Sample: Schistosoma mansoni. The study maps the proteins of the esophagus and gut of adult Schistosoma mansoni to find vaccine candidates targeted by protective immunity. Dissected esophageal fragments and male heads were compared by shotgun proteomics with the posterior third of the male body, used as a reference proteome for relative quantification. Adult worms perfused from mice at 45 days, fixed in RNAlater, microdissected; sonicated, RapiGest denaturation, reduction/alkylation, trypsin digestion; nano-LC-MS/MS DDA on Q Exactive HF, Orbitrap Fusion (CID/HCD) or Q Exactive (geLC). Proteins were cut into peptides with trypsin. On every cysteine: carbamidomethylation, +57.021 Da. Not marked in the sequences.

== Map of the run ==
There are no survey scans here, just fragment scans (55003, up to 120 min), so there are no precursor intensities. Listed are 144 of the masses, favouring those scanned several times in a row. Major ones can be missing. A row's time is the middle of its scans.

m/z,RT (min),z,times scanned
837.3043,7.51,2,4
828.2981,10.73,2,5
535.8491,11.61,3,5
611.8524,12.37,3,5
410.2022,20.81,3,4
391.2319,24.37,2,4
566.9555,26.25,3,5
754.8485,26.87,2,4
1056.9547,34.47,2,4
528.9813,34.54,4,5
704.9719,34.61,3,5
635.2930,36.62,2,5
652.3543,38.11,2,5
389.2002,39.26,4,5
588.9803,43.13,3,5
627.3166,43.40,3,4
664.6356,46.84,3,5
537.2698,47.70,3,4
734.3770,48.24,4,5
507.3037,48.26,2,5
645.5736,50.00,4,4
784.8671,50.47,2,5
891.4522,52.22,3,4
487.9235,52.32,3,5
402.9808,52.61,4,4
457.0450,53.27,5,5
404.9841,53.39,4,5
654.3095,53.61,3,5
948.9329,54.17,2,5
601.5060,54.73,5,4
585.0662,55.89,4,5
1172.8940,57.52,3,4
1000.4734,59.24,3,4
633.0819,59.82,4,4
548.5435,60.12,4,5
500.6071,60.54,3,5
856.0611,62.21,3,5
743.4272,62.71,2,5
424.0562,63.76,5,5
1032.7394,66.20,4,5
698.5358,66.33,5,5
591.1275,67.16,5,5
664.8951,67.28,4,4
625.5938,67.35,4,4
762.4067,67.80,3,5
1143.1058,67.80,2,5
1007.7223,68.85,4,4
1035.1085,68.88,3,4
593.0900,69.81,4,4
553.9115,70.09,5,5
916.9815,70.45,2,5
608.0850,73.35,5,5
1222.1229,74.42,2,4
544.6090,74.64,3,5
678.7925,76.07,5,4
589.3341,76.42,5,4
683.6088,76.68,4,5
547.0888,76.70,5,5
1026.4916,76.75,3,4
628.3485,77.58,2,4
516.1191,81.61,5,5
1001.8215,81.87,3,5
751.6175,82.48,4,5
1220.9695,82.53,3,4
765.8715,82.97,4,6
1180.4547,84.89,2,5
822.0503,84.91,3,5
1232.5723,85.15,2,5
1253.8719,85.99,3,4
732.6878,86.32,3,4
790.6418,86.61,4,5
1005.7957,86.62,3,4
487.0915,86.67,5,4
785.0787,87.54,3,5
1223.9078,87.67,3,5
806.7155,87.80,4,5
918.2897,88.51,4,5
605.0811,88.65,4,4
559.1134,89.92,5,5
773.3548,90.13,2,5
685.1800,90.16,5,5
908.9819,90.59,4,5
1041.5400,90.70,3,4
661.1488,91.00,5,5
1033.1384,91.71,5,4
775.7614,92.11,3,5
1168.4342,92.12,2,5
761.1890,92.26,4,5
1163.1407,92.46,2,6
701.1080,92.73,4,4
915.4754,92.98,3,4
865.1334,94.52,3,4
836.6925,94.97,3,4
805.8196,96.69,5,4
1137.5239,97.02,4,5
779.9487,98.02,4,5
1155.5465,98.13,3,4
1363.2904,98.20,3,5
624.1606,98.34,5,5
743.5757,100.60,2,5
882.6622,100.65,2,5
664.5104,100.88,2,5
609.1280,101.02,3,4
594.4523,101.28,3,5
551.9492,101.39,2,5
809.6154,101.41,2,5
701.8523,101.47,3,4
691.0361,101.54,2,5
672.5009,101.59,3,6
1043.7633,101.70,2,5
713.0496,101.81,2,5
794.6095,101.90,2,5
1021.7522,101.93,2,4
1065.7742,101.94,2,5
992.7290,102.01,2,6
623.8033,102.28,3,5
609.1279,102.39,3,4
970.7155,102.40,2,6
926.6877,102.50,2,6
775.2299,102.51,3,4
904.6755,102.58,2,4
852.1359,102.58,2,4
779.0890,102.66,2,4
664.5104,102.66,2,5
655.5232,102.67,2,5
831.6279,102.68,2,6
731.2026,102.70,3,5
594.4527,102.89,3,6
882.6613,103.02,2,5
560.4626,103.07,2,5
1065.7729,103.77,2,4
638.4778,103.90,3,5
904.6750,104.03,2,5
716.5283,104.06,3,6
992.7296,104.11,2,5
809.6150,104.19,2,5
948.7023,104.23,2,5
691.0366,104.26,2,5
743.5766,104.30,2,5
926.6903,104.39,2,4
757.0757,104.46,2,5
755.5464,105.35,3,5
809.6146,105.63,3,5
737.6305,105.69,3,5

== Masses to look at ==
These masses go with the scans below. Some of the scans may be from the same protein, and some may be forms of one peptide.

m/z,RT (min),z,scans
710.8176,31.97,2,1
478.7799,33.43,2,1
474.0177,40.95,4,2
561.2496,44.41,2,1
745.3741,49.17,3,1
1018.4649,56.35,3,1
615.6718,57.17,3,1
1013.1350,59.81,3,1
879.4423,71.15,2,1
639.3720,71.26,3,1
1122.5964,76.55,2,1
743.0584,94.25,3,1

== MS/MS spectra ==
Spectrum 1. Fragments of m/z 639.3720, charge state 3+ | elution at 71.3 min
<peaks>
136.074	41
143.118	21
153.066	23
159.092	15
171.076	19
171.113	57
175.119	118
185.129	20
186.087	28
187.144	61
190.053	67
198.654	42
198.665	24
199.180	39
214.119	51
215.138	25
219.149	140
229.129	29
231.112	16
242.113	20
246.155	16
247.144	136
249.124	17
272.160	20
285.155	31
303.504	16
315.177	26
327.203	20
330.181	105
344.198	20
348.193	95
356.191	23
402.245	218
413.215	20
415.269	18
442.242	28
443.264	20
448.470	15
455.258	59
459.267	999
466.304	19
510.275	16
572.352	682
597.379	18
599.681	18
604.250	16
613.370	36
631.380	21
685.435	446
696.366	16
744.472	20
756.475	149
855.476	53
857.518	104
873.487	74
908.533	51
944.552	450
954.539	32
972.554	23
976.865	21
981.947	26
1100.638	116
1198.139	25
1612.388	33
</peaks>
Best candidate: VFTIGLGQGVSTALIGGVAR
Chance of being right: 99%
Other contenders: -
Peaks accounted for: y(1) at 175.119, y(2) at 246.155, y(4) at 402.245, y(5) at 459.267, y(6) at 572.352, y(7) at 685.435, y(8) at 756.475, y(9) at 857.518, y(10) at 944.552, y(12) at 1100.638, b(2) at 247.144, b(3) at 348.193, b(6) at 631.380, b(9) at 873.487, b(10) at 972.554, y(5)-NH3 at 442.242, b(3)-H2O at 330.181, b(4)-H2O at 443.264, b(6)-H2O at 613.370, b(9)-H2O at 855.476, b(10)-H2O at 954.539, a(2) at 219.149, internal-IG-CO at 143.118, internal-IG at 171.113, internal-AL at 185.129, internal-GQ at 186.087, internal-TI-CO at 187.144, internal-GGV at 214.119, internal-TI at 215.138, internal-FT-H2O at 231.112, internal-FT at 249.124, internal-TIG at 272.160, internal-QGV at 285.155, internal-IGGV at 327.203, internal-GLGQ at 356.191

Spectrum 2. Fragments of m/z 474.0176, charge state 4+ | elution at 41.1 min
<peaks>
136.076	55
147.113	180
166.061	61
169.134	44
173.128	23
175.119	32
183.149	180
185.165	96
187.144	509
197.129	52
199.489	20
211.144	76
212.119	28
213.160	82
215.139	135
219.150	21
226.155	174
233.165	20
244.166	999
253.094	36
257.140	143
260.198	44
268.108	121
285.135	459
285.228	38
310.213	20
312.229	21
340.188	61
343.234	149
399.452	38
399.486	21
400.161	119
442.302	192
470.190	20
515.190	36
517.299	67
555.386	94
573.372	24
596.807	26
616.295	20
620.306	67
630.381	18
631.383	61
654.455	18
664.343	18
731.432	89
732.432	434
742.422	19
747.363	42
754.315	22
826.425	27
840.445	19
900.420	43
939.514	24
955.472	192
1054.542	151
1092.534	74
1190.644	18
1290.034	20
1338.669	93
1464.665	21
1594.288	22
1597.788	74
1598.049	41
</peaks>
Best candidate: FHDDKEKPIEVIVVPK
Chance of being right: 99%
Other contenders: -
Peaks accounted for: y(1) at 147.113, y(2) at 244.166, y(3) at 343.234, y(4) at 442.302, y(5) at 555.386, y(6) at 654.455, b(2) at 285.135, b(3) at 400.161, b(4) at 515.190, b(7) at 900.420, b(10)^2+ at 620.306, b(11) at 1338.669, y(2)-H2O at 226.155, b(6)-H2O at 754.315, a(2) at 257.140, internal-VP-CO at 169.134, internal-PI-CO at 183.149, internal-VI-CO at 185.165, internal-VP at 197.129, internal-PI at 211.144, internal-VI at 213.160, internal-HD at 253.094, internal-VIV at 312.229, internal-PIE at 340.188

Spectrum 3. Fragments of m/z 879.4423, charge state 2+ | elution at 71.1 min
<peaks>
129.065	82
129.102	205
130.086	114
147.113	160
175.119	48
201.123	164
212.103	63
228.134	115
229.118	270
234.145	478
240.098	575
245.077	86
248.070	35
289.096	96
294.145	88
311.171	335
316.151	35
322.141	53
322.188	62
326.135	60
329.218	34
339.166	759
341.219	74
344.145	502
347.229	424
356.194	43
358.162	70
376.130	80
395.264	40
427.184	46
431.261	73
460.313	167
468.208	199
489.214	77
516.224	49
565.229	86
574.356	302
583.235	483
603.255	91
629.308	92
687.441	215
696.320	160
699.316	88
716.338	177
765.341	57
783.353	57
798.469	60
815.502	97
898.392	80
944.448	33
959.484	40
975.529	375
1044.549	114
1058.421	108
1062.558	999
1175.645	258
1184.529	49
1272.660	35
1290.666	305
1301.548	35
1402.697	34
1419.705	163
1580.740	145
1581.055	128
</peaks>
Best candidate: [-17.0265]-QQVEDLSCQLNILSK
Chance of being right: 99%
Other contenders: -
Peaks accounted for: y(1) at 147.113, y(2) at 234.145, y(3) at 347.229, y(4) at 460.313, y(5) at 574.356, y(6) at 687.441, y(7) at 815.502, y(8) at 975.529, y(9) at 1062.558, y(10) at 1175.645, y(11) at 1290.666, y(12) at 1419.705, b(2) at 240.098, b(3) at 339.166, b(4) at 468.208, b(5) at 583.235, b(6) at 696.320, b(7) at 783.353, b(10) at 1184.529, y(1)-H2O at 129.102, y(1)-NH3 at 130.086, y(3)-H2O at 329.218, y(7)-NH3 at 798.469, y(9)-H2O at 1044.549, y(11)-H2O at 1272.660, y(12)-NH3 at 1402.697, b(3)-NH3 at 322.141, b(5)-H2O at 565.229, b(7)-H2O at 765.341, a(2) at 212.103, a(3) at 311.171, internal-LS at 201.123, internal-QV at 228.134, internal-VE at 229.118, internal-ED at 245.077, internal-SC at 248.070, internal-CQ at 289.096, internal-DLS at 316.151, internal-VED-H2O at 326.135, internal-LNI at 341.219, internal-VED at 344.145, internal-QLN at 356.194, internal-EDL at 358.162, internal-SCQ at 376.130, internal-LSCQ at 489.214, internal-CQLN at 516.224

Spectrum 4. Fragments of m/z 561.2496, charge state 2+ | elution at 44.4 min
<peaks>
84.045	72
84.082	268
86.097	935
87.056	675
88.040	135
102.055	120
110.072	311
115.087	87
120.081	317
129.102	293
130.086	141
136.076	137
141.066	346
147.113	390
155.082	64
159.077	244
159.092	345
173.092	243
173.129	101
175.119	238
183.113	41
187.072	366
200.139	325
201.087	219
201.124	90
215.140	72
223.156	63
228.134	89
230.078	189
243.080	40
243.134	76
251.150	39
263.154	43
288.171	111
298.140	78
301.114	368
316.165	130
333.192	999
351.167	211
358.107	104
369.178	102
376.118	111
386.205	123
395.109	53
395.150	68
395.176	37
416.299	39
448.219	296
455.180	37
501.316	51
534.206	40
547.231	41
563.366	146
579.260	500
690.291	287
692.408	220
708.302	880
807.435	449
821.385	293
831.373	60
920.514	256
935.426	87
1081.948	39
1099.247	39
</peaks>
Best candidate: ADNIEMDWK
Chance of being right: 99%
Other contenders: -
Peaks accounted for: y(1) at 147.113, y(2) at 333.192, y(3) at 448.219, y(4) at 579.260, y(5) at 708.302, y(6) at 821.385, y(7) at 935.426, b(2) at 187.072, b(3) at 301.114, y(1)-H2O at 129.102, y(1)-NH3 at 130.086, y(2)-NH3 at 316.165, y(5)-H2O at 690.291, a(2) at 159.077, internal-NI-CO at 200.139, internal-IE-CO at 215.140, internal-NI at 228.134, internal-DN at 230.078, internal-IE at 243.134, internal-EMD-H2O at 358.107, internal-EMD at 376.118, imm(E-H2O) at 84.045, imm(K-NH3) at 84.082, imm(L/I) at 86.097, imm(N) at 87.056, imm(D) at 88.040, imm(E) at 102.055, imm(W) at 159.092
Apparently also in the isolation window: AELDEFLKR/2 at m/z 560.80, with y(1) at 175.119, b(2) at 201.087, y(3) at 416.299, y(4) at 563.366, y(5) at 692.408, y(6) at 807.435, y(7) at 920.514

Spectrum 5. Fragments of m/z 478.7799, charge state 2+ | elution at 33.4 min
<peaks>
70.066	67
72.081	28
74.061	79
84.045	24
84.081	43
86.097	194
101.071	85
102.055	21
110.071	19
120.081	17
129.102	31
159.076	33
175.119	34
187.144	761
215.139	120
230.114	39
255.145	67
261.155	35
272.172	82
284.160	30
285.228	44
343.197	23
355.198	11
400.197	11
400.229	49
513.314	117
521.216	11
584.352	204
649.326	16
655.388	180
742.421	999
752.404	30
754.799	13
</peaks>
Best candidate: TLSAALQPR
Chance of being right: 99%
Other contenders: -
Peaks accounted for: y(1) at 175.119, y(2) at 272.172, y(3) at 400.229, y(4) at 513.314, y(5) at 584.352, y(6) at 655.388, y(7) at 742.421, b(2) at 215.139, y(2)-NH3 at 255.145, b(3)-H2O at 284.160, b(4)-H2O at 355.198, a(1) at 74.061, a(2) at 187.144, internal-SA at 159.076, internal-SAA at 230.114, internal-LSAA at 343.197, imm(P) at 70.066, imm(Q-NH3) at 84.045, imm(L/I) at 86.097, imm(Q) at 101.071

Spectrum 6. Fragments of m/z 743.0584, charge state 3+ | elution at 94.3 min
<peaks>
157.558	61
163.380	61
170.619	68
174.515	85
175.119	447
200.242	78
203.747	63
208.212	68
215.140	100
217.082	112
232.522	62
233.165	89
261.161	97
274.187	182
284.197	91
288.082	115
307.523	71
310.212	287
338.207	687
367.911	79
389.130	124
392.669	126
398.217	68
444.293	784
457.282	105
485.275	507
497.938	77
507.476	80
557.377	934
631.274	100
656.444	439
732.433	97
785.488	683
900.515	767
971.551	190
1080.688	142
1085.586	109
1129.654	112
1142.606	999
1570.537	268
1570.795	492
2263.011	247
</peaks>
Best candidate: [-17.0265]-QIIFLTDGDVGNADEVIGLVR
Chance of being right: 99%
Other contenders: -
Peaks accounted for: y(1) at 175.119, y(2) at 274.187, y(4) at 444.293, y(5) at 557.377, y(6) at 656.444, y(7) at 785.488, y(8) at 900.515, y(9) at 971.551, y(10) at 1085.586, y(11) at 1142.606, b(3) at 338.207, b(4) at 485.275, a(3) at 310.212, a(4) at 457.282, internal-LT at 215.140, internal-TD at 217.082, internal-IF-CO at 233.165, internal-IF at 261.161, internal-IGL at 284.197, internal-DGD at 288.082, internal-TDGD at 389.130

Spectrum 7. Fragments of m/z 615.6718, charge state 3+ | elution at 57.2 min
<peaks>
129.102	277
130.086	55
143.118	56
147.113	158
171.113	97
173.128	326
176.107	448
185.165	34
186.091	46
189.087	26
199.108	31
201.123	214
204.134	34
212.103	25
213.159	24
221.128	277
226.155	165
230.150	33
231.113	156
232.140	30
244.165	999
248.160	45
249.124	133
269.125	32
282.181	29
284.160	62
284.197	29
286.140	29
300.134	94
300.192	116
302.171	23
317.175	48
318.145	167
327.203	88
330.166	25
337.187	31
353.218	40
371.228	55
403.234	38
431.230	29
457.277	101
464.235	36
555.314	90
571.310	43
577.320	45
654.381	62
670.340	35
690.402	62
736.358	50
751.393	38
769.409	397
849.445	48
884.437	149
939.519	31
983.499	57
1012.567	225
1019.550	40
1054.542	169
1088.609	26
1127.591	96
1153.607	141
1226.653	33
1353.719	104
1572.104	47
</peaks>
Best candidate: FTSLVAVDPTKLDVDPK
Chance of being right: 90%
Other contenders: -
Peaks accounted for: y(1) at 147.113, y(2) at 244.165, y(9) at 1012.567, y(10) at 1127.591, y(11) at 1226.653, b(2) at 249.124, y(1)-H2O at 129.102, y(1)-NH3 at 130.086, y(2)-H2O at 226.155, b(2)-H2O at 231.113, b(3)-H2O at 318.145, b(4)-H2O at 431.230, b(11)-H2O^2+ at 571.310, a(2) at 221.128, internal-SLV-H2O at 282.181, internal-TSL-H2O at 284.160, internal-LVA at 284.197, internal-AVD at 286.140, internal-SLV at 300.192, internal-TSL at 302.171, internal-PTK at 327.203, internal-SLVA at 371.228, internal-PTKLD at 555.314, internal-PTKLDV at 654.381

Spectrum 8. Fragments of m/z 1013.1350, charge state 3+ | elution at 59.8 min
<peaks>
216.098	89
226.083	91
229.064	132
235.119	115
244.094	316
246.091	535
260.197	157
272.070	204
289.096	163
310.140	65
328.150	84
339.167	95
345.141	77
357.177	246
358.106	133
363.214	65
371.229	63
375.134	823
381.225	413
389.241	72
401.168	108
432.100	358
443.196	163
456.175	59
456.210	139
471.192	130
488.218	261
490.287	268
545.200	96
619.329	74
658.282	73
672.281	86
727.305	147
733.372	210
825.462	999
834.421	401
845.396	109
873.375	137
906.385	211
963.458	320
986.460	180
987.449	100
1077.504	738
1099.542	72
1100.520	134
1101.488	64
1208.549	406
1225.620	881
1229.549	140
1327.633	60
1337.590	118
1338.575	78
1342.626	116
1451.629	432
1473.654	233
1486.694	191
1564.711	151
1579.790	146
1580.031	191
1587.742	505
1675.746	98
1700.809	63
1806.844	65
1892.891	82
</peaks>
Best candidate: MNELIDEYHSIQLNEMNETNETELK
Chance of being right: 99%
Other contenders: -
Peaks accounted for: y(2) at 260.197, y(3) at 389.241, y(4) at 490.287, y(5) at 619.329, y(6) at 733.372, y(7) at 834.421, y(8) at 963.458, y(9) at 1077.504, y(10) at 1208.549, y(11) at 1337.590, y(12) at 1451.629, y(13) at 1564.711, y(16) at 1892.891, b(2) at 246.091, b(3) at 375.134, b(4) at 488.218, b(14) at 1700.809, y(3)-H2O at 371.229, y(14)-NH3 at 1675.746, b(2)-NH3 at 229.064, b(3)-NH3 at 358.106, b(4)-NH3 at 471.192, internal-TN at 216.098, internal-NE-H2O at 226.083, internal-NE at 244.094, internal-NEL-H2O at 339.167, internal-NET at 345.141, internal-NEL at 357.177, internal-DEYH at 545.200

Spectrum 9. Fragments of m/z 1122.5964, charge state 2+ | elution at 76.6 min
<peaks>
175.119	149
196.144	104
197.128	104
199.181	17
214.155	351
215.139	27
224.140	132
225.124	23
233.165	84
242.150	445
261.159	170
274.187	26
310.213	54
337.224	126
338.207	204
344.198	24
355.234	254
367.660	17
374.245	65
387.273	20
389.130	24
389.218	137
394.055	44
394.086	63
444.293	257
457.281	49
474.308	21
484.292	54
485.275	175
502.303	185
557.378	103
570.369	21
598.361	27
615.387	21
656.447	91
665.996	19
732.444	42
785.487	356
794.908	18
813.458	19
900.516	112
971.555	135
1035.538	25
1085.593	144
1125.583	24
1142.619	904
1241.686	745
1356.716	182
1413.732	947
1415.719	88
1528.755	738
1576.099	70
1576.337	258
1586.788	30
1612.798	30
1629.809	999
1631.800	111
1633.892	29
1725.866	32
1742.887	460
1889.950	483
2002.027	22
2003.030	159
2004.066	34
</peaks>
Against scan 6, this peptide measures about 17.02 Da heavier. The peaks in common include scan 6's y(4), y(5), y(6), y(7), y(8), y(9), y(10) and y(11). Moved by the same mass: that scan's b(3) to 355.234, b(4) to 502.303.
Best candidate: QIIFLTDGDVGNADEVIGLVR
Chance of being right: 99%
Other contenders: -
Peaks accounted for: y(1) at 175.119, y(2) at 274.187, y(3) at 387.273, y(4) at 444.293, y(5) at 557.378, y(6) at 656.447, y(7) at 785.487, y(8) at 900.516, y(9) at 971.555, y(10) at 1085.593, y(11) at 1142.619, y(12) at 1241.686, y(13) at 1356.716, y(14) at 1413.732, y(15) at 1528.755, y(16) at 1629.809, y(17) at 1742.887, y(18) at 1889.950, y(19) at 2003.030, b(2) at 242.150, b(3) at 355.234, b(4) at 502.303, b(5) at 615.387, y(11)-NH3 at 1125.583, y(17)-NH3 at 1725.866, b(2)-H2O at 224.140, b(2)-NH3 at 225.124, b(3)-H2O at 337.224, b(3)-NH3 at 338.207, b(4)-H2O at 484.292, b(4)-NH3 at 485.275, b(5)-NH3 at 598.361, b(7)-H2O at 813.458, a(2) at 214.155, a(4) at 474.308, internal-LT-H2O at 197.128, internal-LT at 215.139, internal-IF-CO at 233.165, internal-IF at 261.159, internal-IIF at 374.245, internal-TDGD at 389.130

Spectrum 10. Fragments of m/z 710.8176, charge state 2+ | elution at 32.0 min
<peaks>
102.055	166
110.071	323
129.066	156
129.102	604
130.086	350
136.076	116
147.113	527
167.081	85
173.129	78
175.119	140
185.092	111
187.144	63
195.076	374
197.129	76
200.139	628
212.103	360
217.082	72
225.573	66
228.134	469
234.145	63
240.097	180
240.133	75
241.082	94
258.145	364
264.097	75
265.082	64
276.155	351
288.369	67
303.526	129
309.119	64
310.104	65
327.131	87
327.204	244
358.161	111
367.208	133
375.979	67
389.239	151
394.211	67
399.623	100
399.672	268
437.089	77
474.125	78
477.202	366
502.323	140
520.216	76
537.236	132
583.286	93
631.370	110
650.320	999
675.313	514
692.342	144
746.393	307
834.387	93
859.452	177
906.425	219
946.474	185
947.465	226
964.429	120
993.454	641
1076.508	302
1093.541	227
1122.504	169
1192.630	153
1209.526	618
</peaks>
Best candidate: NPSESCDELIEK
Chance of being right: 99%
Other contenders: -
Peaks accounted for: y(1) at 147.113, y(2) at 276.155, y(3) at 389.239, y(4) at 502.323, y(5) at 631.370, y(6) at 746.393, y(7) at 906.425, y(8) at 993.454, y(9) at 1122.504, y(10) at 1209.526, b(2) at 212.103, y(1)-H2O at 129.102, y(1)-NH3 at 130.086, y(2)-H2O at 258.145, b(2)-NH3 at 195.076, internal-DEL at 358.161, imm(E) at 102.055

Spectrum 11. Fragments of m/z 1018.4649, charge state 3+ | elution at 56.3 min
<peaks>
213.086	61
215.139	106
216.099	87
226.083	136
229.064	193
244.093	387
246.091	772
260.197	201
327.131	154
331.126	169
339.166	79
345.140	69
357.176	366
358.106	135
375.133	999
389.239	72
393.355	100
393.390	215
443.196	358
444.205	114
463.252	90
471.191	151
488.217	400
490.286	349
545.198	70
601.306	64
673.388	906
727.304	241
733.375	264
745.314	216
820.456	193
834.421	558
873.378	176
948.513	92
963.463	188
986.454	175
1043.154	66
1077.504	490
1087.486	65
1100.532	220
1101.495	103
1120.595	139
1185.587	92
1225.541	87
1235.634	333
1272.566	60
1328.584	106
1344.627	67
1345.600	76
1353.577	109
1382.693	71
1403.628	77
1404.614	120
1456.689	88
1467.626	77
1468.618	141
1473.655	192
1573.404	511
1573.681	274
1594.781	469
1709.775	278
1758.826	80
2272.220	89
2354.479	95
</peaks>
Relative to scan 8, this peptide measures about 15.99 Da heavier. Shared peaks include scan 8's b(4), y(2), y(3), y(4), y(6), y(7), y(8) and y(9). Moved by the same mass: scan 8's y(11) to 1353.577, y(12) to 1467.626.
Best candidate: MNELIDEYHSIQLNEM[+15.9949]NETNETELK
Chance of being right: 99%
Other contenders: -
Peaks accounted for: y(2) at 260.197, y(3) at 389.239, y(4) at 490.286, y(6) at 733.375, y(7) at 834.421, y(8) at 963.463, y(9) at 1077.504, y(11) at 1353.577, y(12) at 1467.626, b(2) at 246.091, b(3) at 375.133, b(4) at 488.217, b(5) at 601.306, b(11) at 1345.600, b(12) at 1473.655, y(12)-CH4SO at 1403.628, b(2)-NH3 at 229.064, b(3)-NH3 at 358.106, b(4)-NH3 at 471.191, b(11)-NH3 at 1328.584, internal-TN at 216.099, internal-NE-H2O at 226.083, internal-NE at 244.093, internal-NET-H2O at 327.131, internal-NEL-H2O at 339.166, internal-NET at 345.140, internal-NEL at 357.176, internal-DEYH at 545.198

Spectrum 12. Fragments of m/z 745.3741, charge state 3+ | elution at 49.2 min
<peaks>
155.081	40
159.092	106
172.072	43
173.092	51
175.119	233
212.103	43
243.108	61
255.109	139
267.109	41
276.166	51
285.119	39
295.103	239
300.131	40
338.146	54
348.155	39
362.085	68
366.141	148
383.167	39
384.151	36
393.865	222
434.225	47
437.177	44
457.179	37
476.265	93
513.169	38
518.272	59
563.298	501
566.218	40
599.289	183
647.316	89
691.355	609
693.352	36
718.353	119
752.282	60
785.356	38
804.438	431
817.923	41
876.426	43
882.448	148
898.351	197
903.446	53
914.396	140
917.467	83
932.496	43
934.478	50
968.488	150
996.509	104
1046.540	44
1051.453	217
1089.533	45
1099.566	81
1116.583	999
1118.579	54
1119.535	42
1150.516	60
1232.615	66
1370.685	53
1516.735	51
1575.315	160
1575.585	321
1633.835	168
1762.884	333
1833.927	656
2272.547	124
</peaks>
Best candidate: AGNGTAEFVRDPSQLQSAVMR
Chance of being right: 99%
Other contenders: -
Peaks accounted for: y(1) at 175.119, y(4) at 476.265, y(5) at 563.298, y(6) at 691.355, y(7) at 804.438, y(8) at 932.496, y(10) at 1116.583, y(14) at 1633.835, y(15) at 1762.884, y(16) at 1833.927, y(16)^2+ at 917.467, y(18)^2+ at 996.509, b(3) at 243.108, b(4) at 300.131, y(10)-NH3 at 1099.566, y(12)-NH3 at 1370.685, b(5)-H2O at 383.167, b(5)-NH3 at 384.151, b(12)-H2O^2+ at 599.289, internal-TA-H2O at 155.081, internal-GN at 172.072, internal-TA at 173.092, internal-AEF at 348.155, internal-FVRD at 518.272

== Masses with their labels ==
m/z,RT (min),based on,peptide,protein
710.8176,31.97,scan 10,NPSESCDELIEK,"Putative vacuolar protein sorting 26, vps26 (A0A3Q0KV65)"
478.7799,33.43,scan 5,TLSAALQPR,"Putative vacuolar protein sorting 26, vps26 (A0A3Q0KV65)"
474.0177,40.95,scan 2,FHDDKEKPIEVIVVPK,"Putative vacuolar protein sorting 26, vps26 (A0A3Q0KV65)"
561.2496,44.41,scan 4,ADNIEMDWK,"Putative vacuolar protein sorting 26, vps26 (A0A3Q0KV65)"
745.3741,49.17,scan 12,AGNGTAEFVRDPSQLQSAVMR,"Putative vacuolar protein sorting 26, vps26 (A0A3Q0KV65)"
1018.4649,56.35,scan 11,MNELIDEYHSIQLNEM[+15.9949]NETNETELK,"Putative vacuolar protein sorting 26, vps26 (A0A3Q0KV65)"
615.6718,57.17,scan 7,FTSLVAVDPTKLDVDPK,"Putative vacuolar protein sorting 26, vps26 (A0A3Q0KV65)"
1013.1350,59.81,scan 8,MNELIDEYHSIQLNEMNETNETELK,"Putative vacuolar protein sorting 26, vps26 (A0A3Q0KV65)"
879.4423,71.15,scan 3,[-17.0265]-QQVEDLSCQLNILSK,"Putative vacuolar protein sorting 26, vps26 (A0A3Q0KV65)"
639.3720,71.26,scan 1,VFTIGLGQGVSTALIGGVAR,"Putative vacuolar protein sorting 26, vps26 (A0A3Q0KV65)"
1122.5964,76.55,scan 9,QIIFLTDGDVGNADEVIGLVR,"Putative vacuolar protein sorting 26, vps26 (A0A3Q0KV65)"
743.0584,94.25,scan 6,[-17.0265]-QIIFLTDGDVGNADEVIGLVR,"Putative vacuolar protein sorting 26, vps26 (A0A3Q0KV65)"

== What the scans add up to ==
- Scans 1, 2, 3, 4, 5, 6, 7, 8, 9, 10, 11 and 12: 10 peptides of Putative vacuolar protein sorting 26, vps26 (A0A3Q0KV65). These scans cover residues 395-415, 423-481, 486-501, 574-598, 602-633 and 802-813 of its 828 residues.